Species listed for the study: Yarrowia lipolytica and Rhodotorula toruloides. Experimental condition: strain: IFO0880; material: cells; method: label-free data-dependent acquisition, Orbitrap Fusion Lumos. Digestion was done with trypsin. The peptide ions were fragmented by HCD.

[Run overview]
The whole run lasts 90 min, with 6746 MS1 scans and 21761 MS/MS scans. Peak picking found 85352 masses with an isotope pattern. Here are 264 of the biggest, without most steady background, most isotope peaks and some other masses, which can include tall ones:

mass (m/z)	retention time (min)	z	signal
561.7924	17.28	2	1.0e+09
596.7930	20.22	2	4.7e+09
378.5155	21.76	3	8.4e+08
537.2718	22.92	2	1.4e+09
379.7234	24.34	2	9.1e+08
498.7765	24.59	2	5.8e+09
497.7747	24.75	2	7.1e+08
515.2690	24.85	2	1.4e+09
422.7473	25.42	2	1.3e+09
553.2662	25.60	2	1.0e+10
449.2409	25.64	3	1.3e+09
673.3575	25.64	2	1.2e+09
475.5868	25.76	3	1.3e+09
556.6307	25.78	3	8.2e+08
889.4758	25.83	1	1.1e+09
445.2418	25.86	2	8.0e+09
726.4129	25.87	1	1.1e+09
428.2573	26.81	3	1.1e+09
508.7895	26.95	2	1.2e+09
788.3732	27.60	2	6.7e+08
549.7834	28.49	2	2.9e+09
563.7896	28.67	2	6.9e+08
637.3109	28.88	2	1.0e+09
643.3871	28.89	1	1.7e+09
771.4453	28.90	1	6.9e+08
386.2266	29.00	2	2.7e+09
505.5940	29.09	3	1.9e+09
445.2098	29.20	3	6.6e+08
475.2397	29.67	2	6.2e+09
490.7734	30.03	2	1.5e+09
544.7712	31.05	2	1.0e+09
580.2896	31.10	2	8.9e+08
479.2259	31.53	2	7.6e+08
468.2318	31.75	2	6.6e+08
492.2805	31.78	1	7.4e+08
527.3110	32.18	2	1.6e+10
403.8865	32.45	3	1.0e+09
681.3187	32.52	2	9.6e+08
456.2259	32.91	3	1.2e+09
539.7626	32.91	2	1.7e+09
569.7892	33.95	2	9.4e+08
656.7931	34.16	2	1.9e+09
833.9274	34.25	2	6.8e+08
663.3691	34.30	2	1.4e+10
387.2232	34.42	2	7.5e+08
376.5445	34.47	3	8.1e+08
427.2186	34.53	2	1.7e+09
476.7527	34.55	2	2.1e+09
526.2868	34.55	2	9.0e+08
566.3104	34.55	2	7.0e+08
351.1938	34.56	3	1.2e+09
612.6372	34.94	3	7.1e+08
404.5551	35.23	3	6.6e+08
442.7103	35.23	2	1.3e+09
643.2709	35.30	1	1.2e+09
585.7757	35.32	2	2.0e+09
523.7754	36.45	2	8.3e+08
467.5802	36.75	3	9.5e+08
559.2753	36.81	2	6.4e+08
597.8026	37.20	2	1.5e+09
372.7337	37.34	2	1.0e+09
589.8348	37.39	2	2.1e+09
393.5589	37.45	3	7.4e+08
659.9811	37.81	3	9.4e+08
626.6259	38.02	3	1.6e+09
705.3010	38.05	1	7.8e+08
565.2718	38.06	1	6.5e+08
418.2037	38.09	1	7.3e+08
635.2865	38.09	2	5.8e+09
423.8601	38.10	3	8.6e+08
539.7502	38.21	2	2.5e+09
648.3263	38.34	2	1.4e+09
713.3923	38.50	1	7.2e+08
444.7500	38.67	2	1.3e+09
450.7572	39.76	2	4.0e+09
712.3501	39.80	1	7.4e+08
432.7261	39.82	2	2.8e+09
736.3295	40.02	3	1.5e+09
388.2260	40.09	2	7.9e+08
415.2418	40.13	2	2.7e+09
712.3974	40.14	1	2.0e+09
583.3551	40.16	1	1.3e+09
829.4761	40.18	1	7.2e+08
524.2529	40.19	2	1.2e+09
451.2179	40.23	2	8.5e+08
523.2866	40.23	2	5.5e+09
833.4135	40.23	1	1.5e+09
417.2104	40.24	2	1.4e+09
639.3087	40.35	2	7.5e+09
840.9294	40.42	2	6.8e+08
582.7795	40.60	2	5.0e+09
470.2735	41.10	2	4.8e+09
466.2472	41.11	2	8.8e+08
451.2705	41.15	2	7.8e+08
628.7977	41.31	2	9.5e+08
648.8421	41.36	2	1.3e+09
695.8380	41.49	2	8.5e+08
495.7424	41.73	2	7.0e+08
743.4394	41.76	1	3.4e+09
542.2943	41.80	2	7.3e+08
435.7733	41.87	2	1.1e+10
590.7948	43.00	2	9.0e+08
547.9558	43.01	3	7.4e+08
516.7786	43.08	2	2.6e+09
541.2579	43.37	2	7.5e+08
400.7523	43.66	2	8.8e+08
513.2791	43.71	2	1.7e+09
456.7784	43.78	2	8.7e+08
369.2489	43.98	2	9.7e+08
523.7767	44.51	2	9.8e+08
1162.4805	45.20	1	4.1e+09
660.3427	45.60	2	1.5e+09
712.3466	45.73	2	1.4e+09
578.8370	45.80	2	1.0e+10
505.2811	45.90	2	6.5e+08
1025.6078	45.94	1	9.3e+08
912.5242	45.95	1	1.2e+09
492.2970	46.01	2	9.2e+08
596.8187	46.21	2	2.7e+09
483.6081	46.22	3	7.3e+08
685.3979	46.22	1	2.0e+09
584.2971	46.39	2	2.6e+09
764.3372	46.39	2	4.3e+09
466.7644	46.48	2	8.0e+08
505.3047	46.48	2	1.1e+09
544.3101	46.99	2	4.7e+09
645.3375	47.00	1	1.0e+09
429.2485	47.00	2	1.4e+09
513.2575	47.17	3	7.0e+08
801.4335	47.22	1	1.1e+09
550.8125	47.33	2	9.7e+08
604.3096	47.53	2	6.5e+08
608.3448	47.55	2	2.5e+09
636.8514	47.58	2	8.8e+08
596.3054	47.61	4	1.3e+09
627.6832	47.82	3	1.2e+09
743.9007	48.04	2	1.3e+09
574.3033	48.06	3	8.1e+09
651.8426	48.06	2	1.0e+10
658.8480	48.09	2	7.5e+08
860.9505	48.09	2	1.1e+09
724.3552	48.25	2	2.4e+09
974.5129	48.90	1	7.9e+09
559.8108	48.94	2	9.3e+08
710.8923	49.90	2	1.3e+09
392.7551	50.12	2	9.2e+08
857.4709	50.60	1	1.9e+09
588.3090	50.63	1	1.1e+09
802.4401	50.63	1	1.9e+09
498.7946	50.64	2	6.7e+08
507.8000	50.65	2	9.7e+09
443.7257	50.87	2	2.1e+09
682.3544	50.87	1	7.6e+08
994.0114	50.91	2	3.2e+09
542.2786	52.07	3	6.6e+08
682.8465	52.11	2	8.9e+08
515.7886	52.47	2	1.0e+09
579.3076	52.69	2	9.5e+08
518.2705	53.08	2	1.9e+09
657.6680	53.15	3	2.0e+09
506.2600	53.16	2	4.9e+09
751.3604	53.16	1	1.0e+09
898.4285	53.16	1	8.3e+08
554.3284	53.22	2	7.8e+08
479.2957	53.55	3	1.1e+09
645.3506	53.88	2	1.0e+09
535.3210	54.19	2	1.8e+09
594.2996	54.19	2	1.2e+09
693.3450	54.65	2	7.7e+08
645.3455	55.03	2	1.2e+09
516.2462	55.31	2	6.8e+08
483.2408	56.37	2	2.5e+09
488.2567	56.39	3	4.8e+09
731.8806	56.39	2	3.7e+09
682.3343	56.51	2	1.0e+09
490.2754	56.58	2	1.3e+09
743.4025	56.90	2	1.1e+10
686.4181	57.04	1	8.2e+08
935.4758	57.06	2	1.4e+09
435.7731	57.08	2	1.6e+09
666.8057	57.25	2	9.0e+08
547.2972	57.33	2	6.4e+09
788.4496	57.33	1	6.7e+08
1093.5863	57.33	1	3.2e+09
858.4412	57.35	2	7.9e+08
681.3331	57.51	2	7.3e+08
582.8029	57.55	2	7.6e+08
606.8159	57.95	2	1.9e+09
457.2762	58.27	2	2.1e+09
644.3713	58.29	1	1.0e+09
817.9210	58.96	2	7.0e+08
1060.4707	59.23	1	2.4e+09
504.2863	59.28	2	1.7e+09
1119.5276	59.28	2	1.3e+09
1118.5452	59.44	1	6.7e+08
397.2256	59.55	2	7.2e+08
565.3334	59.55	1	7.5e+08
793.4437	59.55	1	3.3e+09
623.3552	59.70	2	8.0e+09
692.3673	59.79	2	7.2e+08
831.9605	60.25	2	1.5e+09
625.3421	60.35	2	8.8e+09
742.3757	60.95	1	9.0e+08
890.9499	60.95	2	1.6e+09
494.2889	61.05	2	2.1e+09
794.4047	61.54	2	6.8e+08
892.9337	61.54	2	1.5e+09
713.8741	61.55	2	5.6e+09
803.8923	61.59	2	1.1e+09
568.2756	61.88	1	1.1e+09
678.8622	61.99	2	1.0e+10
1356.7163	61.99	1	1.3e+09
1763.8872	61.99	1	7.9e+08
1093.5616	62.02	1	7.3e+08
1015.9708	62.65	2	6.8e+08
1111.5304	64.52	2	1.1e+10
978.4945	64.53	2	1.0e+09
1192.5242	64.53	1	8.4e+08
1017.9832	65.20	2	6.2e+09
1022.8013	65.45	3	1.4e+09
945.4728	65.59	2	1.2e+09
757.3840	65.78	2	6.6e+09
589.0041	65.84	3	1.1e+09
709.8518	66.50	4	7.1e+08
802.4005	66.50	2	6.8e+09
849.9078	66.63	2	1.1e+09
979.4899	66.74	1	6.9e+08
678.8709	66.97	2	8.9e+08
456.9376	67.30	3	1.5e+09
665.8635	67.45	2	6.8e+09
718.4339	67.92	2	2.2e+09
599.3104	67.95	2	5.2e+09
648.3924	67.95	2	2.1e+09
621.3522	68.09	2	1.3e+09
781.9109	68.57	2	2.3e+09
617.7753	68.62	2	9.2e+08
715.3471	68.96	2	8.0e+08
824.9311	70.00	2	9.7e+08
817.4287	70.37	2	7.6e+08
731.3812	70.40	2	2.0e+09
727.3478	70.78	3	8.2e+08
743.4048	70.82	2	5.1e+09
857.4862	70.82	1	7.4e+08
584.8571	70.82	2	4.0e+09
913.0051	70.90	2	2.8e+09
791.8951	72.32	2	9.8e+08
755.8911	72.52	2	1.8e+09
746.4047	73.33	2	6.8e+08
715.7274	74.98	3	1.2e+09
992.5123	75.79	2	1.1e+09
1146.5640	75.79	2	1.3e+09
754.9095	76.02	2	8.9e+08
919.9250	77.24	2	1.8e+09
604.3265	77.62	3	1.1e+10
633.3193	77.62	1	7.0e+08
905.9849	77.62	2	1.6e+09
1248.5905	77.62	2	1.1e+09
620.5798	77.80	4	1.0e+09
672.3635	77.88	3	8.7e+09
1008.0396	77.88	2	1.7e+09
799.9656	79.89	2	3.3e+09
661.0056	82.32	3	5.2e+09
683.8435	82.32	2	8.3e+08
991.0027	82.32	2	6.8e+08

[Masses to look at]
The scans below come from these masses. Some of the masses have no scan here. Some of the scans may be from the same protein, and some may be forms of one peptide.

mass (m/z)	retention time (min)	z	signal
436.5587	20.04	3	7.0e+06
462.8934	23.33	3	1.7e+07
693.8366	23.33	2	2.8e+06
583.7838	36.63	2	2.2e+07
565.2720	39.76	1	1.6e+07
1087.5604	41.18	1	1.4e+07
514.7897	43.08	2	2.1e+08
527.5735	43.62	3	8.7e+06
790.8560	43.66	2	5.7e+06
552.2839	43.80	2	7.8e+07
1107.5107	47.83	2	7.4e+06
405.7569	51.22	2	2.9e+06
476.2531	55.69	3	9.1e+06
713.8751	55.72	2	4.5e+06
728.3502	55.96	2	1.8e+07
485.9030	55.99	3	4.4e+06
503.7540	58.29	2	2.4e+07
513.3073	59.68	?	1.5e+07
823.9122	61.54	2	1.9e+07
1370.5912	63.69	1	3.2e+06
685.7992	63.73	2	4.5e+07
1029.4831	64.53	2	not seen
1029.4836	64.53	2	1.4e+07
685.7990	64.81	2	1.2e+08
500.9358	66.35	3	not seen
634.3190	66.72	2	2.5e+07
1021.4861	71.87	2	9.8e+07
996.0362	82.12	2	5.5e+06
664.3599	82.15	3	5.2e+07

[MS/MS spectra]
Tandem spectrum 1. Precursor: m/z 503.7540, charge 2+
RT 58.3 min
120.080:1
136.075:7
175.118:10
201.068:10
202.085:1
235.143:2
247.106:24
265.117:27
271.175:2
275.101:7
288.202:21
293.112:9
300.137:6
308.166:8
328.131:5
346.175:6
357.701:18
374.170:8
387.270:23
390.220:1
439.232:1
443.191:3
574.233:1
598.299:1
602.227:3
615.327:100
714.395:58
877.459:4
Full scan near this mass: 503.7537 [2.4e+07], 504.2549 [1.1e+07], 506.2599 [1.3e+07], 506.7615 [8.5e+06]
Peptide: EYVC[+125.0477]VLR
Confidence: 99%
From: H/ACA ribonucleoprotein complex subunit CBF5 (FGENESH: predicted gene_7.403, A0A0K3CHP3)
Assignments: 136.075 -> immonium Y, 175.118 -> y1, 265.117 -> a2, 271.175 -> y2-NH3, 275.101 -> b2-H2O, 288.202 -> y2, 293.112 -> b2, 300.137 -> int VC[+125.0477]-CO, 308.166 -> y4²⁺, 328.131 -> int VC[+125.0477], 357.701 -> y5²⁺, 374.170 -> b3-H2O, 387.270 -> y3, 439.232 -> y6²⁺, 598.299 -> y4-NH3, 602.227 -> b4-H2O, 615.327 -> y4, 714.395 -> y5, 877.459 -> y6

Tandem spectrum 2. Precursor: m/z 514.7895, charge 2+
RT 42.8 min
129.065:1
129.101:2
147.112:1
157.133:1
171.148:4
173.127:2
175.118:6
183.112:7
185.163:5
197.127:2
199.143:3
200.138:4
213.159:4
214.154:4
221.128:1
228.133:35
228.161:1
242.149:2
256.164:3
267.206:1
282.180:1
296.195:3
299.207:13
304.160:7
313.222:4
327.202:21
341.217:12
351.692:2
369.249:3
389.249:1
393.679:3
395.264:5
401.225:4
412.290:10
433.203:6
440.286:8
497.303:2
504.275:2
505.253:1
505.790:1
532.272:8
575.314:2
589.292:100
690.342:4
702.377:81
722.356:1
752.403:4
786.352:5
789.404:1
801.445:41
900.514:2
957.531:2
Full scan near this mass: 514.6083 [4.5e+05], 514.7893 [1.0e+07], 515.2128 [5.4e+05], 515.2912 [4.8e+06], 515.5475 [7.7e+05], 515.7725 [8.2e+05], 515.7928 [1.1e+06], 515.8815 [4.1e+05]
Peptide: AGVVLGVEER
Confidence: 99%
From: Nucleolar protein 56 (RHTO0S_05e08856g, A0A061ATF1)
Assignments: 129.065 -> b2, 171.148 -> int VV-CO, 175.118 -> y1, 185.163 -> int VL-CO, 199.143 -> int VV, 200.138 -> a3, 213.159 -> int VL, 228.133 -> b3, 256.164 -> int GVV, 299.207 -> a4, 304.160 -> y2, 327.202 -> b4, 351.692 -> y6²⁺, 369.249 -> int GVVL, 401.225 -> y7²⁺, 412.290 -> a5, 433.203 -> y3, 440.286 -> b5, 497.303 -> b6, 532.272 -> y4, 589.292 -> y5, 702.377 -> y6, 801.445 -> y7, 900.514 -> y8, 957.531 -> y9

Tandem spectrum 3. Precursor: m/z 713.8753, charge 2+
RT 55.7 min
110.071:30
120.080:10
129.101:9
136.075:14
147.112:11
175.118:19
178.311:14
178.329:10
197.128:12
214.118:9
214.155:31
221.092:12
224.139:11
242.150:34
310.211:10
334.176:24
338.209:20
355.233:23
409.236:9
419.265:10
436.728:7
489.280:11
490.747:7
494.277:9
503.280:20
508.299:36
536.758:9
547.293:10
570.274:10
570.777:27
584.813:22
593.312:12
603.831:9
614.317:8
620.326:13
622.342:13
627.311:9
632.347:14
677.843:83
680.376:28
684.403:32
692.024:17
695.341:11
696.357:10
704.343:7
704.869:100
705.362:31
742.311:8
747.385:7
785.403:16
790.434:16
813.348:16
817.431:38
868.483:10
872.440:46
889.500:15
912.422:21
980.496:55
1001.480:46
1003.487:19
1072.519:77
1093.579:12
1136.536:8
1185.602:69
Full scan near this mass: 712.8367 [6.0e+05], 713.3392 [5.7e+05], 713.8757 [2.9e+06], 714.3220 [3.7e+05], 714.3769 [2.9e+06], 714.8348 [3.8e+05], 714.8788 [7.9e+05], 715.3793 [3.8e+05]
Peptide: YGLIYHSTFIGR
Confidence: 99%
From: Nucleolar protein 56 (RHTO0S_05e08856g, A0A061ATF1)
Assignments: 110.071 -> immonium H, 120.080 -> immonium F, 136.075 -> immonium Y, 175.118 -> y1, 221.092 -> b2, 334.176 -> b3, 490.747 -> y8²⁺, 547.293 -> y9²⁺, 603.831 -> y10²⁺, 632.347 -> y11²⁺, 680.376 -> y6, 704.869 -> precursor-H2O²⁺, 705.362 -> precursor-NH3²⁺, 747.385 -> b6, 817.431 -> y7, 980.496 -> y8, 1093.579 -> y9

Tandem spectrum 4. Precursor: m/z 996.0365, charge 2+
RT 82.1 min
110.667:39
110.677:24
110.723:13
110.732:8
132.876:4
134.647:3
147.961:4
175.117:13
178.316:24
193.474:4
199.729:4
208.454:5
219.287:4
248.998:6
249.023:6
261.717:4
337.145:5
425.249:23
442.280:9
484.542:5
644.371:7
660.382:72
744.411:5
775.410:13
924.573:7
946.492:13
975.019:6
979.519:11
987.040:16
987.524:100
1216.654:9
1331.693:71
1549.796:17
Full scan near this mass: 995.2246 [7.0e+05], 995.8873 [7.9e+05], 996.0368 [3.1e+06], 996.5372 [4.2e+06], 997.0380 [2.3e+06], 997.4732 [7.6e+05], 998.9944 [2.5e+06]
Peptide: RLQVLNSLYEDAFPGLR
Confidence: 90%
From: OHCU decarboxylase protein (Rt10032_c01g0451, A0A511KAE1)
Assignments: 175.117 -> y1, 425.249 -> y4-NH3, 442.280 -> y4, 660.382 -> y6, 775.410 -> y7, 924.573 -> b8, 987.040 -> precursor-H2O²⁺, 987.524 -> precursor-NH3²⁺, 1216.654 -> b10, 1331.693 -> b11, 1549.796 -> b13

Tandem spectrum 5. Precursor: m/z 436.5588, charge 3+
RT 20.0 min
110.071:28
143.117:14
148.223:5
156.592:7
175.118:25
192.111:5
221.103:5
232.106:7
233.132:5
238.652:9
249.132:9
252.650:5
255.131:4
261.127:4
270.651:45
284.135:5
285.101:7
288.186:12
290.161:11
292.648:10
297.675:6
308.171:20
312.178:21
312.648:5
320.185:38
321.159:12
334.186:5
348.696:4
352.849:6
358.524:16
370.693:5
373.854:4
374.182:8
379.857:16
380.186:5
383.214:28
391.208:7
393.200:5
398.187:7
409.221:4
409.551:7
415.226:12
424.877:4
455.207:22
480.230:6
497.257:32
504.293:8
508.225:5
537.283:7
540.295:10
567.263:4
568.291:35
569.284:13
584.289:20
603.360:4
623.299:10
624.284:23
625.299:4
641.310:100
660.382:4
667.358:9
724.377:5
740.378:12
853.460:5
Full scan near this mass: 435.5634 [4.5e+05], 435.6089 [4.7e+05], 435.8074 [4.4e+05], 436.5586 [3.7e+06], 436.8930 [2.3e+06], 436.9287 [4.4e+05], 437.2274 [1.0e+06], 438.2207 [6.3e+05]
Peptide: GLHM[+15.9949]LVGSNAHR
Confidence: 99%
From: FGENESH: predicted gene_15.204 protein (FGENESH: predicted gene_15.204, A0A0K3CQS8)
Assignments: 110.071 -> immonium H, 143.117 -> a2, 156.592 -> y2²⁺, 175.118 -> y1, 192.111 -> y3²⁺, 233.132 -> int M[+15.9949]L-CO, 249.132 -> y4²⁺, 261.127 -> int M[+15.9949]L, 284.135 -> y5-NH3²⁺, 285.101 -> int HM[+15.9949], 290.161 -> b3-H2O, 292.648 -> y5²⁺, 308.171 -> b3, 312.178 -> y2, 312.648 -> y6-NH3²⁺, 321.159 -> y6²⁺, 334.186 -> b6²⁺, 370.693 -> y7²⁺, 379.857 -> y10³⁺, 383.214 -> y3, 391.208 -> b4-CH4SO, 398.187 -> int LHM[+15.9949], 415.226 -> precursor-CH4SO³⁺, 455.207 -> b4, 480.230 -> y4-NH3, 497.257 -> y4, 504.293 -> b5-CH4SO, 537.283 -> y10-CH4SO²⁺, 540.295 -> a5, 567.263 -> y5-NH3, 568.291 -> b5, 569.284 -> y10²⁺, 584.289 -> y5, 603.360 -> b6-CH4SO, 623.299 -> y6-H2O, 624.284 -> y6-NH3, 641.310 -> y6, 660.382 -> b7-CH4SO, 667.358 -> b6, 724.377 -> b7, 740.378 -> y7, 853.460 -> y8

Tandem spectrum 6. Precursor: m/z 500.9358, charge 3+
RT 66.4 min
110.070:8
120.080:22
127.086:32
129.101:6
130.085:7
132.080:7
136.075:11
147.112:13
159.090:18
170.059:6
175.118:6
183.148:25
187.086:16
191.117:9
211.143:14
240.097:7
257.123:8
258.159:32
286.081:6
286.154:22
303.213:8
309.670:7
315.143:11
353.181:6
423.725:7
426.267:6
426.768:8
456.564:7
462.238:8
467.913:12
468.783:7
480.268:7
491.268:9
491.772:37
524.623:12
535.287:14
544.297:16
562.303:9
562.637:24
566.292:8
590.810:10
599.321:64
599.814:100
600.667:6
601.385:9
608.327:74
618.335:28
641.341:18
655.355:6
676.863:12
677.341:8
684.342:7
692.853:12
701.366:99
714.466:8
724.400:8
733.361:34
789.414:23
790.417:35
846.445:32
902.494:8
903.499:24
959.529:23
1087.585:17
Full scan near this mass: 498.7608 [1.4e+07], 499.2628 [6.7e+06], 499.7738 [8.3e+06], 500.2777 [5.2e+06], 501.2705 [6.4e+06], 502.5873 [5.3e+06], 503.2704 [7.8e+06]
Peptide: VWQQILDWERK
Confidence: 99%
From: Holocytochrome c-type synthase (FGENESH: predicted gene_11.126, A0A0K3CJF0)
Assignments: 129.101 -> y1-H2O, 130.085 -> y1-NH3, 147.112 -> y1, 159.090 -> immonium W, 257.123 -> int QQ, 258.159 -> a2, 286.154 -> b2, 303.213 -> y2, 309.670 -> y4²⁺, 315.143 -> int WQ, 423.725 -> y6²⁺, 467.913 -> y10³⁺, 480.268 -> y7²⁺, 535.287 -> y8-H2O²⁺, 544.297 -> y8²⁺, 599.321 -> y9-H2O²⁺, 599.814 -> y9-NH3²⁺, 608.327 -> y9²⁺, 618.335 -> y4, 655.355 -> b5, 692.853 -> y10-NH3²⁺, 701.366 -> y10²⁺, 733.361 -> y5, 846.445 -> y6, 959.529 -> y7, 1087.585 -> y8

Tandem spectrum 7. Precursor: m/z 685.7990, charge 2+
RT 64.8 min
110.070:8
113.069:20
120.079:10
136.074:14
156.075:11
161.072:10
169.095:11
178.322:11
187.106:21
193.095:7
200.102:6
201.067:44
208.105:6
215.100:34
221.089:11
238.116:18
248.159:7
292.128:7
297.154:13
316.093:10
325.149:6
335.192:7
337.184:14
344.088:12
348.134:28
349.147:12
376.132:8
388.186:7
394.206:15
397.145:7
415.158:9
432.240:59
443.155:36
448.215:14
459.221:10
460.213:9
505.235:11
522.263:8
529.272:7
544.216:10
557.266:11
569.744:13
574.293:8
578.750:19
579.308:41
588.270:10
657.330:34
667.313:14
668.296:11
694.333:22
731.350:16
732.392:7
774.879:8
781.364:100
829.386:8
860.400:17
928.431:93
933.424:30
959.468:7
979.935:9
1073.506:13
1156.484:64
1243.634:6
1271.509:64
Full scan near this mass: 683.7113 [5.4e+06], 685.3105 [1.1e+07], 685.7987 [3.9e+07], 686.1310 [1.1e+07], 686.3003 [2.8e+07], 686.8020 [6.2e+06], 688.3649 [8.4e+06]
Peptide: VDC[+125.0477]FSDFPSTK
Confidence: 99%
From: Nucleolar protein 56 (RHTO0S_05e08856g, A0A061ATF1)
Assignments: 120.079 -> immonium F, 187.106 -> a2, 215.100 -> b2, 248.159 -> y2, 316.093 -> int DC[+125.0477]-CO, 335.192 -> y3, 344.088 -> int DC[+125.0477], 348.134 -> int C[+125.0477]F-CO, 376.132 -> int C[+125.0477]F, 415.158 -> a3, 432.240 -> y4, 443.155 -> b3, 569.744 -> y9-H2O²⁺, 578.750 -> y9²⁺, 579.308 -> y5, 694.333 -> y6, 781.364 -> y7, 928.431 -> y8, 1156.484 -> y9, 1271.509 -> y10

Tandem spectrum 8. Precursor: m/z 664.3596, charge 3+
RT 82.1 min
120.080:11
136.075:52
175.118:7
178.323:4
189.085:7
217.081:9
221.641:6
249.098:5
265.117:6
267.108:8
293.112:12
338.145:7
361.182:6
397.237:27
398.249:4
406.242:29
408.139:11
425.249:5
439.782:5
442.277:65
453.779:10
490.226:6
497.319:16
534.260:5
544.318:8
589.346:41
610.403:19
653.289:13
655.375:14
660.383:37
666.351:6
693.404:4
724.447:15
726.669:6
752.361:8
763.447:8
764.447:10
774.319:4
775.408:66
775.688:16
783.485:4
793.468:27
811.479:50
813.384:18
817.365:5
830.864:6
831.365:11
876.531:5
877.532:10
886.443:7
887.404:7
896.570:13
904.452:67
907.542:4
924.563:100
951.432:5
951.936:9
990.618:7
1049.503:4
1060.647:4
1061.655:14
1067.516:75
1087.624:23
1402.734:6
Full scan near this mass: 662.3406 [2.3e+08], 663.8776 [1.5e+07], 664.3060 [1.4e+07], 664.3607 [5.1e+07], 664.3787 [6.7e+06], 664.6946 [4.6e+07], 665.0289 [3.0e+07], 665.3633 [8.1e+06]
The same neutral mass as scan 4, in a different charge state and at about the same time. Shared peaks include that scan's b8, y1, y4, y6 and y7.
Peptide: RLQVLNSLYEDAFPGLR
Confidence: 99%
From: OHCU decarboxylase protein (Rt10032_c01g0451, A0A511KAE1)
Assignments: 120.080 -> immonium F, 136.075 -> immonium Y, 175.118 -> y1, 221.641 -> y4²⁺, 265.117 -> int YE-CO, 293.112 -> int YE, 397.237 -> b7-H2O²⁺, 398.249 -> b3, 406.242 -> b7²⁺, 408.139 -> int YED, 425.249 -> y4-NH3, 442.277 -> y4, 453.779 -> b8-H2O²⁺, 497.319 -> b4, 534.260 -> y9²⁺, 544.318 -> b9²⁺, 589.346 -> y5, 610.403 -> b5, 660.383 -> y6, 666.351 -> b11²⁺, 724.447 -> b6, 775.408 -> y7, 783.485 -> a7, 793.468 -> b7-H2O, 811.479 -> b7, 886.443 -> y8-H2O, 896.570 -> a8, 904.452 -> y8, 907.542 -> b8-NH3, 924.563 -> b8, 1049.503 -> y9-H2O, 1067.516 -> y9, 1087.624 -> b9, 1402.734 -> b12

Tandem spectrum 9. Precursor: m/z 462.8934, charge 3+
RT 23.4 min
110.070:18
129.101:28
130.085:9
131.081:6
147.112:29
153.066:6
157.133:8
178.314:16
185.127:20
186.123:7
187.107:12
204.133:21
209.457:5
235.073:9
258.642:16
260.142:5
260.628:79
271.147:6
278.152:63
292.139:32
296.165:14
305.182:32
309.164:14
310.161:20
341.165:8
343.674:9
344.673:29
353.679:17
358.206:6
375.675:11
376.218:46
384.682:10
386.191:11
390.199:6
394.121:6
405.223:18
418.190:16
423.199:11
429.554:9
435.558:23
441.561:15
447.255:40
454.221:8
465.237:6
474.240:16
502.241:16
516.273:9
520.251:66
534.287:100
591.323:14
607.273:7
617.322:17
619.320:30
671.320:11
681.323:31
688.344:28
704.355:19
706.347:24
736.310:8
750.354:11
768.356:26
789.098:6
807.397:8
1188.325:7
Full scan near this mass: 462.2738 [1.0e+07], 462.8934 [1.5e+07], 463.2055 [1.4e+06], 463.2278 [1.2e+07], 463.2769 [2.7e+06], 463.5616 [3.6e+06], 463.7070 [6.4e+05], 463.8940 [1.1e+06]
Peptide: PGHIDVSM[+15.9949]SAATGK
Confidence: 99%
From: Iron-sulfur cluster assembly protein (RHTO0S_05e08108g, A0A061B1H9)
Assignments: 110.070 -> immonium H, 129.101 -> y1-H2O, 130.085 -> y1-NH3, 147.112 -> y1, 186.123 -> y2-H2O, 187.107 -> y2-NH3, 204.133 -> y2, 235.073 -> int SM[+15.9949], 258.642 -> y6-H2O²⁺, 260.628 -> b5²⁺, 292.139 -> b3, 305.182 -> y3, 309.164 -> y7-CH4SO²⁺, 310.161 -> b6²⁺, 341.165 -> y7²⁺, 344.673 -> b7-H2O²⁺, 353.679 -> b7²⁺, 358.206 -> y4-H2O, 375.675 -> y8-H2O²⁺, 376.218 -> y4, 384.682 -> y8²⁺, 405.223 -> b4, 418.190 -> b8-H2O²⁺, 423.199 -> int GHID, 441.561 -> precursor-CH4SO³⁺, 447.255 -> y5, 502.241 -> b5-H2O, 516.273 -> y6-H2O, 520.251 -> b5, 534.287 -> y6, 591.323 -> a6, 617.322 -> y7-CH4SO, 619.320 -> b6, 681.323 -> y7, 688.344 -> b7-H2O, 704.355 -> y8-CH4SO, 706.347 -> b7, 768.356 -> y8

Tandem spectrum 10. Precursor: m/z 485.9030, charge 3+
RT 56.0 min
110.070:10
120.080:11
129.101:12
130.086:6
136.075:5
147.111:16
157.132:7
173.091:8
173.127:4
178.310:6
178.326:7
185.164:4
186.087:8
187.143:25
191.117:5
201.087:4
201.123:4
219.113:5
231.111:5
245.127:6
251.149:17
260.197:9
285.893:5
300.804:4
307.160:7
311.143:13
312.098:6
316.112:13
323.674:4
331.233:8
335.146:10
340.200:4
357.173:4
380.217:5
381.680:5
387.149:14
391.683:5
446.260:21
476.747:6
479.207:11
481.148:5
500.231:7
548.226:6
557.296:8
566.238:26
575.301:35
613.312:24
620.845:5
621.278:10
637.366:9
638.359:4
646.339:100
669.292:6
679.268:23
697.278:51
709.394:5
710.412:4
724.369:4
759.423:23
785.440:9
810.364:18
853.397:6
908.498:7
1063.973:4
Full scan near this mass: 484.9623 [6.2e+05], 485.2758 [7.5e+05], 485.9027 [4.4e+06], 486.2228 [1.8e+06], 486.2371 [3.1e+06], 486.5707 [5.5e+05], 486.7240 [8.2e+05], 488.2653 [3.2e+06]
Peptide: LHC[+125.0477]SMLAEDAIK
Confidence: 99%
From: Iron-sulfur cluster assembly protein (RHTO0S_05e08108g, A0A061B1H9)
Assignments: 110.070 -> immonium H, 129.101 -> y1-H2O, 130.086 -> y1-NH3, 147.111 -> y1, 173.091 -> int AE-CO, 201.087 -> int AE, 251.149 -> b2, 260.197 -> y2, 316.112 -> int AED, 323.674 -> y6²⁺, 331.233 -> y3, 380.217 -> y7²⁺, 387.149 -> int AEDA, 446.260 -> y4, 479.207 -> b3, 548.226 -> b4-H2O, 557.296 -> y5-H2O, 566.238 -> b4, 575.301 -> y5, 646.339 -> y6, 679.268 -> b5-H2O, 697.278 -> b5, 759.423 -> y7, 810.364 -> b6

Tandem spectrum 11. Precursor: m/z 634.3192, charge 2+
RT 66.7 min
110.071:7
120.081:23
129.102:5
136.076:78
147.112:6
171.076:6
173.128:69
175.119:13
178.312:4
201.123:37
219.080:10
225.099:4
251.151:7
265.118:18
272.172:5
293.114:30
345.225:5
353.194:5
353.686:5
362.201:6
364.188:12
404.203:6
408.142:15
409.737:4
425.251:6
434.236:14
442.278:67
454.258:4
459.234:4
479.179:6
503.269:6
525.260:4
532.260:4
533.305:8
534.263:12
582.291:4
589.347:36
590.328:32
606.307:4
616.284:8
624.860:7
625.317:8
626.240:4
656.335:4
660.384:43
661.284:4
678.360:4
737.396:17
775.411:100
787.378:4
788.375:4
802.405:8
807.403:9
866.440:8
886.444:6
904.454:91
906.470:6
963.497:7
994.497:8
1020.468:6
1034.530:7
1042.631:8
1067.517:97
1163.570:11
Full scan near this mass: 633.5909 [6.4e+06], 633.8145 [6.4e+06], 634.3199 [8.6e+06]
Relative to scan 8, the neutral mass is about 723.43 Da lighter. The peaks in common include that scan's y1, y4, y5, y6, y7, y8, y9 and y9²⁺. Shifted by that mass: that scan's b8 to 201.123 (b2 here), b9 to 364.188 (b3 here).
Peptide: SLYEDAFPGLR
Confidence: 99%
From: OHCU decarboxylase protein (Rt10032_c01g0451, A0A511KAE1)
Assignments: 120.081 -> immonium F, 136.076 -> immonium Y, 173.128 -> a2, 175.119 -> y1, 201.123 -> b2, 265.118 -> int YE-CO, 293.114 -> int YE, 345.225 -> y3, 364.188 -> b3, 408.142 -> int YED, 425.251 -> y4-NH3, 442.278 -> y4, 479.179 -> int YEDA, 525.260 -> y9-H2O²⁺, 534.263 -> y9²⁺, 582.291 -> y10-NH3²⁺, 589.347 -> y5, 625.317 -> precursor-H2O²⁺, 660.384 -> y6, 661.284 -> b6-H2O, 775.411 -> y7, 886.444 -> y8-H2O, 904.454 -> y8, 1067.517 -> y9, 1163.570 -> y10-NH3

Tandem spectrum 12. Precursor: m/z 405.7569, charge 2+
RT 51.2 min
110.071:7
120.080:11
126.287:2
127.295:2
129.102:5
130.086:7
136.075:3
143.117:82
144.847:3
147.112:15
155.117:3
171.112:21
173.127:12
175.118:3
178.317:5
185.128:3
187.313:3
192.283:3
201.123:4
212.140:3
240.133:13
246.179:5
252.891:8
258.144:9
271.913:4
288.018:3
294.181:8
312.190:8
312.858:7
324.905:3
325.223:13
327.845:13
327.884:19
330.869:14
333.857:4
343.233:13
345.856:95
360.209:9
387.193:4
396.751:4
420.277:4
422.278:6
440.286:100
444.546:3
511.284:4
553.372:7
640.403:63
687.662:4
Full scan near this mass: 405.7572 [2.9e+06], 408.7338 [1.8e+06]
Peptide: GLSLPPVK
Confidence: 98%
From: Iron-sulfur cluster assembly protein (RHTO0S_05e08108g, A0A061B1H9)
Assignments: 129.102 -> y1-H2O, 130.086 -> y1-NH3, 143.117 -> a2, 147.112 -> y1, 171.112 -> b2, 173.127 -> int LS-CO, 201.123 -> int LS, 240.133 -> b3-H2O, 246.179 -> y2, 258.144 -> b3, 294.181 -> int PPV, 312.190 -> y6-NH3²⁺, 325.223 -> y3-H2O, 343.233 -> y3, 396.751 -> precursor-H2O²⁺, 422.278 -> y4-H2O, 440.286 -> y4, 553.372 -> y5, 640.403 -> y6

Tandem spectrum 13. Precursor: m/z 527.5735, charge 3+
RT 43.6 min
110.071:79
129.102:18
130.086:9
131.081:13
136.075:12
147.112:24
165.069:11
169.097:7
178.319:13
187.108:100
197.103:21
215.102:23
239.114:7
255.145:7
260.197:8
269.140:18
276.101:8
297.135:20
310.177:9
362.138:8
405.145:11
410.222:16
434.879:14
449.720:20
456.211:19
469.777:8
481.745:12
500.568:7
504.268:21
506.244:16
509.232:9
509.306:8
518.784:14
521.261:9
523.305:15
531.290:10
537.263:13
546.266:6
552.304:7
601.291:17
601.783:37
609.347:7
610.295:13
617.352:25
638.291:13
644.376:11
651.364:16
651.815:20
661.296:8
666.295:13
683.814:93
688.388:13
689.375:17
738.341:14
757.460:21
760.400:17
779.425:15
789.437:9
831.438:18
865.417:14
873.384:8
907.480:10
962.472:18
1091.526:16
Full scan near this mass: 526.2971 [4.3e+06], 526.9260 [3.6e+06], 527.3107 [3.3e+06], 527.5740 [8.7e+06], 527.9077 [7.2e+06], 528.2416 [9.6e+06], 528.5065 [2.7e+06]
Peptide: DVM[+15.9949]QEMAAHELYK
Confidence: 99%
From: RHTO0S09e03906g1_1 (RHTO0S_09e03906g, A0A061B949)
Assignments: 110.071 -> immonium H, 129.102 -> y1-H2O, 130.086 -> y1-NH3, 136.075 -> immonium Y, 147.112 -> y1, 187.108 -> a2, 215.102 -> b2, 276.101 -> int M[+15.9949]Q, 310.177 -> y2, 362.138 -> b3, 405.145 -> int M[+15.9949]QE, 456.211 -> y11³⁺, 481.745 -> y8²⁺, 506.244 -> precursor-CH4SO³⁺, 537.263 -> y9-H2O²⁺, 546.266 -> y9²⁺, 552.304 -> y4, 601.291 -> y10-H2O²⁺, 601.783 -> y10-NH3²⁺, 610.295 -> y10²⁺, 651.815 -> y11-CH4SO²⁺, 683.814 -> y11²⁺, 689.375 -> y5, 760.400 -> y6, 831.438 -> y7, 962.472 -> y8, 1091.526 -> y9

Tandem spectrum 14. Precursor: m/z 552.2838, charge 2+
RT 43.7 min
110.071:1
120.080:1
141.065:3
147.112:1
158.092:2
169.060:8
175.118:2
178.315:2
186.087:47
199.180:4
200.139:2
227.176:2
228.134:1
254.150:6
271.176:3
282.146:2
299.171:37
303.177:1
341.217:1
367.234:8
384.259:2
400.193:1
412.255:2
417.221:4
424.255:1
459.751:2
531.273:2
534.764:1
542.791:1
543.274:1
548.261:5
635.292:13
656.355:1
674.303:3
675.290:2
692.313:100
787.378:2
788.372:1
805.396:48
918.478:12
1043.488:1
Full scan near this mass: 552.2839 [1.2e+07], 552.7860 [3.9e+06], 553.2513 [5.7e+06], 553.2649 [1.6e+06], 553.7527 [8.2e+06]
Peptide: ANLLGSMNGAR
Confidence: 99%
From: RHTO0S09e03906g1_1 (RHTO0S_09e03906g, A0A061B949)
Assignments: 158.092 -> a2, 169.060 -> b2-NH3, 175.118 -> y1, 186.087 -> b2, 199.180 -> int LL-CO, 200.139 -> int NL-CO, 227.176 -> int LL, 228.134 -> int NL, 271.176 -> a3, 282.146 -> b3-NH3, 299.171 -> b3, 303.177 -> y3, 341.217 -> int NLL, 384.259 -> a4, 400.193 -> y4-NH3, 412.255 -> b4, 417.221 -> y4, 543.274 -> precursor-H2O²⁺, 548.261 -> y5, 635.292 -> y6, 674.303 -> y7-H2O, 675.290 -> y7-NH3, 692.313 -> y7, 788.372 -> y8-NH3, 805.396 -> y8, 918.478 -> y9

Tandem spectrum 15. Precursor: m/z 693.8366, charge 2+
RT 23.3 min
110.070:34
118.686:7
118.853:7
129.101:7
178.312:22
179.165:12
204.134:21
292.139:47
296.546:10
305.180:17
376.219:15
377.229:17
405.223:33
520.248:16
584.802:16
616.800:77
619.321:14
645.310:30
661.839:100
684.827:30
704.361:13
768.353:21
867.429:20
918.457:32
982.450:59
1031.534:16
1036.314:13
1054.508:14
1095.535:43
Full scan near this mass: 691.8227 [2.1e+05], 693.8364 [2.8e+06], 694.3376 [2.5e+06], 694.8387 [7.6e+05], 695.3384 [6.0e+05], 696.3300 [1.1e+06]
Same neutral mass as scan 9, in a different charge state and at about the same time. The peaks in common include scan 9's b3, b4, b5, b6, y2, y3, y4 and y8.
Peptide: PGHIDVSM[+15.9949]SAATGK
Confidence: 99%
From: Iron-sulfur cluster assembly protein (RHTO0S_05e08108g, A0A061B1H9)
Assignments: 110.070 -> immonium H, 129.101 -> y1-H2O, 204.134 -> y2, 292.139 -> b3, 305.180 -> y3, 376.219 -> y4, 377.229 -> a4, 405.223 -> b4, 520.248 -> b5, 584.802 -> y12-CH4SO²⁺, 616.800 -> y12²⁺, 619.321 -> b6, 645.310 -> y13²⁺, 661.839 -> precursor-CH4SO²⁺, 684.827 -> precursor-H2O²⁺, 704.361 -> y8-CH4SO, 768.353 -> y8, 867.429 -> y9, 918.457 -> y10-CH4SO, 982.450 -> y10, 1031.534 -> y11-CH4SO, 1095.535 -> y11

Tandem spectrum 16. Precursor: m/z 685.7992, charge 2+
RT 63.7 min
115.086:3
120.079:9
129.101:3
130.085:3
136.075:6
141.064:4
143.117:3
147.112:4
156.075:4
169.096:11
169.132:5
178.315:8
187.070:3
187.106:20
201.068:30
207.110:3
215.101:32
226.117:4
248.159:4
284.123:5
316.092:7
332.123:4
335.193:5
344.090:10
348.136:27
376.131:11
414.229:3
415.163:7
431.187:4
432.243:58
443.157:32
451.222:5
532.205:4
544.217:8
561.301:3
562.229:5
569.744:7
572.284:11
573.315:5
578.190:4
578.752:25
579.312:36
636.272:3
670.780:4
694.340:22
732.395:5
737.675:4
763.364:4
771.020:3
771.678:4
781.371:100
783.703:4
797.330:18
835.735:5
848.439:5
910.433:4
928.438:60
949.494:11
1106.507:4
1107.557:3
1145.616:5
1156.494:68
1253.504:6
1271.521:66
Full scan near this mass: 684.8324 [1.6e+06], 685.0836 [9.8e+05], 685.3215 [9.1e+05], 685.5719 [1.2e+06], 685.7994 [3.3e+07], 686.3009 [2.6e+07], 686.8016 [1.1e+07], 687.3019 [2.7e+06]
Same precursor as scan 7. The peaks in common include that scan's y4, y5, y6, y7, y8, y9, y9²⁺ and y10.
Peptide: VDC[+125.0477]FSDFPSTK
Confidence: 99%
From: Nucleolar protein 56 (RHTO0S_05e08856g, A0A061ATF1)
Assignments: 120.079 -> immonium F, 129.101 -> y1-H2O, 130.085 -> y1-NH3, 147.112 -> y1, 187.106 -> a2, 215.101 -> b2, 248.159 -> y2, 335.193 -> y3, 344.090 -> int DC[+125.0477], 348.136 -> int C[+125.0477]F-CO, 376.131 -> int C[+125.0477]F, 414.229 -> y4-H2O, 415.163 -> a3, 432.243 -> y4, 443.157 -> b3, 561.301 -> y5-H2O, 569.744 -> y9-H2O²⁺, 578.190 -> int DC[+125.0477]FS, 578.752 -> y9²⁺, 579.312 -> y5, 636.272 -> y10²⁺, 694.340 -> y6, 763.364 -> y7-H2O, 781.371 -> y7, 910.433 -> y8-H2O, 928.438 -> y8, 1156.494 -> y9, 1253.504 -> y10-H2O, 1271.521 -> y10

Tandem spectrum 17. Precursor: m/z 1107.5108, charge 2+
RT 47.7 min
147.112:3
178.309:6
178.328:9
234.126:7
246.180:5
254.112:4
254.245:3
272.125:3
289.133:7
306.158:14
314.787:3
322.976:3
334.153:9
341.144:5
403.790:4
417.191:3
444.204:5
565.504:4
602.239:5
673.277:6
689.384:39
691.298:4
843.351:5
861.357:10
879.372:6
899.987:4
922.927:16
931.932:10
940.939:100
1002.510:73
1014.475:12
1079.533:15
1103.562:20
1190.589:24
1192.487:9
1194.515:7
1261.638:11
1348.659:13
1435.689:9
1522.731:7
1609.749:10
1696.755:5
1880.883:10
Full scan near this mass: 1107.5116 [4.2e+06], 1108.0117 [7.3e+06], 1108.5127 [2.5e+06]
Peptide: WFPSSSSSSASTPSEPSTSAVK
Confidence: 99%
From: Holocytochrome c-type synthase (FGENESH: predicted gene_11.126, A0A0K3CJF0)
Assignments: 147.112 -> y1, 246.180 -> y2, 254.112 -> int PSS-H2O, 272.125 -> int PSS, 306.158 -> a2, 334.153 -> b2, 689.384 -> y7, 931.932 -> y20-H2O²⁺, 940.939 -> y20²⁺, 1002.510 -> y10, 1014.475 -> y21²⁺, 1103.562 -> y11, 1190.589 -> y12, 1194.515 -> b12-H2O, 1261.638 -> y13, 1348.659 -> y14, 1435.689 -> y15, 1522.731 -> y16, 1609.749 -> y17, 1696.755 -> y18, 1880.883 -> y20

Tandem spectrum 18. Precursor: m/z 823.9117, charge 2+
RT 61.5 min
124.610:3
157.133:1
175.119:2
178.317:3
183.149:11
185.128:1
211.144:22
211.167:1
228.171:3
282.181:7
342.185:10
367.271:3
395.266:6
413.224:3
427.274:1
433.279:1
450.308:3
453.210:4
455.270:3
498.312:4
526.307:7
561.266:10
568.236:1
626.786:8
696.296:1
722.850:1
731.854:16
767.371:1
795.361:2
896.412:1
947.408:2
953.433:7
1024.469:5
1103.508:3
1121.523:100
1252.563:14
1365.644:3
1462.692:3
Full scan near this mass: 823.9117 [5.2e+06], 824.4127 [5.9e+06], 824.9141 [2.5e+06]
Peptide: LAPIMPAGTVQDYDR
Confidence: 50%
Alternative assignments: LAPLMPAGTVQDYDR (50%)
From: FGENESH: predicted gene_15.204 protein (FGENESH: predicted gene_15.204, A0A0K3CQS8)
Assignments, taking the likeliest candidate: 157.133 -> a2, 175.119 -> y1, 183.149 -> int PI-CO, 185.128 -> b2, 211.144 -> int PI, 282.181 -> b3, 342.185 -> int PIM, 367.271 -> a4, 395.266 -> b4, 413.224 -> int APIM, 453.210 -> y3, 498.312 -> a5, 526.307 -> b5, 561.266 -> y10²⁺, 568.236 -> y4, 626.786 -> y11²⁺, 696.296 -> y5, 722.850 -> y13-H2O²⁺, 731.854 -> y13²⁺, 767.371 -> y14²⁺, 795.361 -> y6, 896.412 -> y7, 953.433 -> y8, 1024.469 -> y9, 1103.508 -> y10-H2O, 1121.523 -> y10, 1252.563 -> y11, 1365.644 -> y12, 1462.692 -> y13

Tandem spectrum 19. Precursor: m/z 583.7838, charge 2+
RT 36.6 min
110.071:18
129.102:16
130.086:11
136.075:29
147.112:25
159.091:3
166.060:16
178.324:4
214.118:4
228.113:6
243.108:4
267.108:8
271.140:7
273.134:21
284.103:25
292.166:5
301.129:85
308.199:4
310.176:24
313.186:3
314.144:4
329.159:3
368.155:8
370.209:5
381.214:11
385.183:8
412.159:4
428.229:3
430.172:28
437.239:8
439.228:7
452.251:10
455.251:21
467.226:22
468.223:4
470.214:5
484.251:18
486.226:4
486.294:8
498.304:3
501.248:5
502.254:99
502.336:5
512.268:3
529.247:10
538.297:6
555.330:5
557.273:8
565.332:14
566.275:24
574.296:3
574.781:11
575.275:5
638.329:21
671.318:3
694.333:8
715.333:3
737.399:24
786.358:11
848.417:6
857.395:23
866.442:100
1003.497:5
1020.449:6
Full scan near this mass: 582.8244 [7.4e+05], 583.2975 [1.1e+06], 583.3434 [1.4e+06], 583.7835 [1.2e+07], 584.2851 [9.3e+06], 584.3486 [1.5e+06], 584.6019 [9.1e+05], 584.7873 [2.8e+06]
Peptide: YHEVWAAYK
Confidence: 99%
From: BY PROTMAP: gi|472581866|gb|EMS19581.1| ribonucleoside-diphosphate reductase subunit M2 [Rhodosporidium toruloides NP11] gi|647402605|emb|CDR48838.1| RHTO0S20e02476g1_1 [Rhodosporidium toruloides] (FGENESH: predicted gene_15.105, A0A0K3CPQ6)
Assignments: 110.071 -> immonium H, 129.102 -> y1-H2O, 130.086 -> y1-NH3, 136.075 -> immonium Y, 147.112 -> y1, 159.091 -> immonium W, 267.108 -> int HE, 273.134 -> a2, 292.166 -> y2-H2O, 301.129 -> b2, 310.176 -> y2, 329.159 -> int WAA, 381.214 -> y3, 412.159 -> b3-H2O, 428.229 -> int VWAA, 430.172 -> b3, 452.251 -> y4, 501.248 -> a4, 502.254 -> y8²⁺, 529.247 -> b4, 574.781 -> precursor-H2O²⁺, 575.275 -> precursor-NH3²⁺, 638.329 -> y5, 737.399 -> y6, 786.358 -> b6, 857.395 -> b7, 866.442 -> y7, 1003.497 -> y8, 1020.449 -> b8

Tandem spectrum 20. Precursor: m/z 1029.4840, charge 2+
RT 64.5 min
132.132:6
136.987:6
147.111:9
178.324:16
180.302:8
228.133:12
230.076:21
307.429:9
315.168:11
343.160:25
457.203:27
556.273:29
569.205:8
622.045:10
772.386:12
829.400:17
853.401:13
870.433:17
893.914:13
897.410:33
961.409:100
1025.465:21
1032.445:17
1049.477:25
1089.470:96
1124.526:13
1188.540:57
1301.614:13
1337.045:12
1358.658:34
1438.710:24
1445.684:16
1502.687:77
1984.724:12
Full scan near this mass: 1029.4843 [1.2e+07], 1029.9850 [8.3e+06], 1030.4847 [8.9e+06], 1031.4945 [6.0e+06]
Peptide: NDINVGSGLVGAPAC[+125.0477]GDVM[+15.9949]K
Confidence: 99%
From: Iron-sulfur cluster assembly protein (RHTO0S_05e08108g, A0A061B1H9)
Assignments: 147.111 -> y1, 228.133 -> int IN, 230.076 -> b2, 315.168 -> a3, 343.160 -> b3, 457.203 -> b4, 556.273 -> b5, 569.205 -> int PAC[+125.0477]GD, 853.401 -> b9-NH3, 870.433 -> b9, 897.410 -> y8-CH4SO, 961.409 -> y8, 1025.465 -> y10-CH4SO, 1032.445 -> y9, 1089.470 -> y10, 1188.540 -> y11, 1301.614 -> y12, 1358.658 -> y13, 1445.684 -> y14, 1502.687 -> y15

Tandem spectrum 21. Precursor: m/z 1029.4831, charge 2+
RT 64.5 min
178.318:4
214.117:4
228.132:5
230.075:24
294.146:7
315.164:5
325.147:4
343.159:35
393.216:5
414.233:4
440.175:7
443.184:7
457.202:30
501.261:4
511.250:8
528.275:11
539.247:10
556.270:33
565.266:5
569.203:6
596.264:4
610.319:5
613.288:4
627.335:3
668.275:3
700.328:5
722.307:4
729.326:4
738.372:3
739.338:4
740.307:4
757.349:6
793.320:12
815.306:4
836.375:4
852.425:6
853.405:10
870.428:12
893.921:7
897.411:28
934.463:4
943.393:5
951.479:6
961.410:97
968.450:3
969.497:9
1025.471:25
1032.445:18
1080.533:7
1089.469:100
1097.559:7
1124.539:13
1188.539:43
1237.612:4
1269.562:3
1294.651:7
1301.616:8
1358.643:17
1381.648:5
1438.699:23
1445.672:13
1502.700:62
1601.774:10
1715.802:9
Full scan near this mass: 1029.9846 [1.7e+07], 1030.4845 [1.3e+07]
Same precursor as scan 20 and at about the same time. Recurring here: scan 20's y8, y9, y10, y11, y12, y13, y14 and y15.
Peptide: NDINVGSGLVGAPAC[+125.0477]GDVM[+15.9949]K
Confidence: 99%
From: Iron-sulfur cluster assembly protein (RHTO0S_05e08108g, A0A061B1H9)
Assignments: 214.117 -> int NV, 228.132 -> int IN, 230.075 -> b2, 294.146 -> y2, 315.164 -> a3, 325.147 -> b3-H2O, 343.159 -> b3, 393.216 -> y3, 440.175 -> b4-NH3, 457.202 -> b4, 528.275 -> a5, 539.247 -> b5-NH3, 556.270 -> b5, 565.266 -> y5, 569.203 -> int PAC[+125.0477]GD, 596.264 -> b6-NH3, 613.288 -> b6, 700.328 -> b7, 729.326 -> y6-CH4SO, 739.338 -> b8-H2O, 757.349 -> b8, 793.320 -> y6, 852.425 -> b9-H2O, 853.405 -> b9-NH3, 870.428 -> b9, 897.411 -> y8-CH4SO, 943.393 -> y8-H2O, 951.479 -> b10-H2O, 961.410 -> y8, 968.450 -> y9-CH4SO, 969.497 -> b10, 1025.471 -> y10-CH4SO, 1032.445 -> y9, 1080.533 -> b12-NH3, 1089.469 -> y10, 1097.559 -> b12, 1124.539 -> y11-CH4SO, 1188.539 -> y11, 1294.651 -> y13-CH4SO, 1301.616 -> y12, 1358.643 -> y13, 1438.699 -> y15-CH4SO, 1445.672 -> y14, 1502.700 -> y15, 1601.774 -> y16, 1715.802 -> y17

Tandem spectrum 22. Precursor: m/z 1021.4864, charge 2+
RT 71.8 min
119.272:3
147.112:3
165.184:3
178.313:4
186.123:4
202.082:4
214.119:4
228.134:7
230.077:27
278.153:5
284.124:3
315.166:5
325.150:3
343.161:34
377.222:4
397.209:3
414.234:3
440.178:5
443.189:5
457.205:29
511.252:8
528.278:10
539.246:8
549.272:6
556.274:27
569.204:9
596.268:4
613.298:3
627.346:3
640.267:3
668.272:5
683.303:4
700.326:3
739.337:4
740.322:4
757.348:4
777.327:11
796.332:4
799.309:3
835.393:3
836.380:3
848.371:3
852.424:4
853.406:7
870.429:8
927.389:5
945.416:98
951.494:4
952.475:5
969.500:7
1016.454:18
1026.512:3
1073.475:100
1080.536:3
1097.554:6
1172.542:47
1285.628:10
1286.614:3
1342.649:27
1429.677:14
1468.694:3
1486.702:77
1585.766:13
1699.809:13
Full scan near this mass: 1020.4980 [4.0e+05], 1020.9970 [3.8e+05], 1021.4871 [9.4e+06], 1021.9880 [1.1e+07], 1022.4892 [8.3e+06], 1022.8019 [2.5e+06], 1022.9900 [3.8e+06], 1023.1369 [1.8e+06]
Against scan 21, the neutral mass is about 15.99 Da lighter. Recurring here: scan 21's b4, b5, b6, b7, b8, b9, b10 and b12. Shifted by that mass: that scan's y2 to 278.153, y3 to 377.222, y5 to 549.272, y6 to 777.327, y8 to 945.416.
Peptide: NDINVGSGLVGAPAC[+125.0477]GDVMK
Confidence: 99%
From: Iron-sulfur cluster assembly protein (RHTO0S_05e08108g, A0A061B1H9)
Assignments: 147.112 -> y1, 186.123 -> int NV-CO, 202.082 -> a2, 214.119 -> int NV, 228.134 -> int IN, 230.077 -> b2, 278.153 -> y2, 315.166 -> a3, 325.150 -> b3-H2O, 343.161 -> b3, 377.222 -> y3, 440.178 -> b4-NH3, 457.205 -> b4, 528.278 -> a5, 539.246 -> b5-NH3, 549.272 -> y5, 556.274 -> b5, 569.204 -> int PAC[+125.0477]GD, 596.268 -> b6-NH3, 613.298 -> b6, 668.272 -> int PAC[+125.0477]GDV, 683.303 -> b7-NH3, 700.326 -> b7, 739.337 -> b8-H2O, 740.322 -> b8-NH3, 757.348 -> b8, 777.327 -> y6, 848.371 -> y7, 852.424 -> b9-H2O, 853.406 -> b9-NH3, 870.429 -> b9, 945.416 -> y8, 951.494 -> b10-H2O, 952.475 -> b10-NH3, 969.500 -> b10, 1016.454 -> y9, 1026.512 -> b11, 1073.475 -> y10, 1080.536 -> b12-NH3, 1097.554 -> b12, 1172.542 -> y11, 1285.628 -> y12, 1342.649 -> y13, 1429.677 -> y14, 1468.694 -> y15-H2O, 1486.702 -> y15, 1585.766 -> y16, 1699.809 -> y17

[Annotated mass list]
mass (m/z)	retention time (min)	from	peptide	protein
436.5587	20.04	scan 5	GLHM[+15.9949]LVGSNAHR	FGENESH: predicted gene_15.204 protein (A0A0K3CQS8)
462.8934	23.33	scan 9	PGHIDVSM[+15.9949]SAATGK	Iron-sulfur cluster assembly protein (A0A061B1H9)
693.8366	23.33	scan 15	PGHIDVSM[+15.9949]SAATGK	Iron-sulfur cluster assembly protein (A0A061B1H9)
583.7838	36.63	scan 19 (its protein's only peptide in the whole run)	YHEVWAAYK	BY PROTMAP: gi|472581866|gb|EMS19581.1| ribonucleoside-diphosphate reductase subunit M2 [Rhodosporidium toruloides NP11] gi|647402605|emb|CDR48838.1| RHTO0S20e02476g1_1 [Rhodosporidium toruloides] (A0A0K3CPQ6) (rests on one peptide)
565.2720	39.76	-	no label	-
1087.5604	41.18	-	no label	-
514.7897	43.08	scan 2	AGVVLGVEER	Nucleolar protein 56 (A0A061ATF1)
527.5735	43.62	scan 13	DVM[+15.9949]QEMAAHELYK	RHTO0S09e03906g1_1 (A0A061B949)
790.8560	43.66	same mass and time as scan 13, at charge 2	DVM[+15.9949]QEMAAHELYK	RHTO0S09e03906g1_1 (A0A061B949)
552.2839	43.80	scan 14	ANLLGSMNGAR	RHTO0S09e03906g1_1 (A0A061B949)
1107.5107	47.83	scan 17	WFPSSSSSSASTPSEPSTSAVK	Holocytochrome c-type synthase (A0A0K3CJF0)
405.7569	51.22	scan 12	GLSLPPVK	Iron-sulfur cluster assembly protein (A0A061B1H9)
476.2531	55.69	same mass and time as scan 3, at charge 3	YGLIYHSTFIGR	Nucleolar protein 56 (A0A061ATF1)
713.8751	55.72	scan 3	YGLIYHSTFIGR	Nucleolar protein 56 (A0A061ATF1)
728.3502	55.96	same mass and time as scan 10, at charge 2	LHC[+125.0477]SMLAEDAIK	Iron-sulfur cluster assembly protein (A0A061B1H9)
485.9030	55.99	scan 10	LHC[+125.0477]SMLAEDAIK	Iron-sulfur cluster assembly protein (A0A061B1H9)
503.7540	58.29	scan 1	EYVC[+125.0477]VLR	H/ACA ribonucleoprotein complex subunit CBF5 (A0A0K3CHP3)
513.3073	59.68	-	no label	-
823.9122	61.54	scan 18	LAPIMPAGTVQDYDR (I or L uncertain)	FGENESH: predicted gene_15.204 protein (A0A0K3CQS8)
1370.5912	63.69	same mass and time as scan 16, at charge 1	VDC[+125.0477]FSDFPSTK	Nucleolar protein 56 (A0A061ATF1)
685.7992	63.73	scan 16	VDC[+125.0477]FSDFPSTK	Nucleolar protein 56 (A0A061ATF1)
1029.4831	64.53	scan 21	NDINVGSGLVGAPAC[+125.0477]GDVM[+15.9949]K	Iron-sulfur cluster assembly protein (A0A061B1H9)
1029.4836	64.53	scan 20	NDINVGSGLVGAPAC[+125.0477]GDVM[+15.9949]K	Iron-sulfur cluster assembly protein (A0A061B1H9)
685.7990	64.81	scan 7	VDC[+125.0477]FSDFPSTK	Nucleolar protein 56 (A0A061ATF1)
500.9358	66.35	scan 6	VWQQILDWERK	Holocytochrome c-type synthase (A0A0K3CJF0)
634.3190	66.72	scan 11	SLYEDAFPGLR	OHCU decarboxylase protein (A0A511KAE1)
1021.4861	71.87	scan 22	NDINVGSGLVGAPAC[+125.0477]GDVMK	Iron-sulfur cluster assembly protein (A0A061B1H9)
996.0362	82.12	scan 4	RLQVLNSLYEDAFPGLR	OHCU decarboxylase protein (A0A511KAE1)
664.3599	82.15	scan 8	RLQVLNSLYEDAFPGLR	OHCU decarboxylase protein (A0A511KAE1)

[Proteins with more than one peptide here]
- Scans 2, 3, 7 and 16: 3 peptides of Nucleolar protein 56 (RHTO0S_05e08856g, A0A061ATF1). These scans cover residues 87-96, 347-358 and 381-391 of its 510 residues.
- Scans 4, 8 and 11: 2 peptides of OHCU decarboxylase protein (Rt10032_c01g0451, A0A511KAE1). These scans cover residues 118-134 of its 213 residues.
- Scans 5 and 18: 2 peptides of FGENESH: predicted gene_15.204 protein (FGENESH: predicted gene_15.204, A0A0K3CQS8). These scans cover residues 288-314 of its 389 residues.
- Scans 6 and 17: 2 peptides of Holocytochrome c-type synthase (FGENESH: predicted gene_11.126, A0A0K3CJF0). These scans cover residues 72-93 and 166-176 of its 340 residues.
- Scans 9, 10, 12, 15, 20, 21 and 22: 4 peptides of Iron-sulfur cluster assembly protein (RHTO0S_05e08108g, A0A061B1H9). These scans cover residues 50-69, 123-142 and 161-174 of its 186 residues.
- Scans 13 and 14: 2 peptides of RHTO0S09e03906g1_1 (RHTO0S_09e03906g, A0A061B949). These scans cover residues 218-228 and 443-455 of its 515 residues.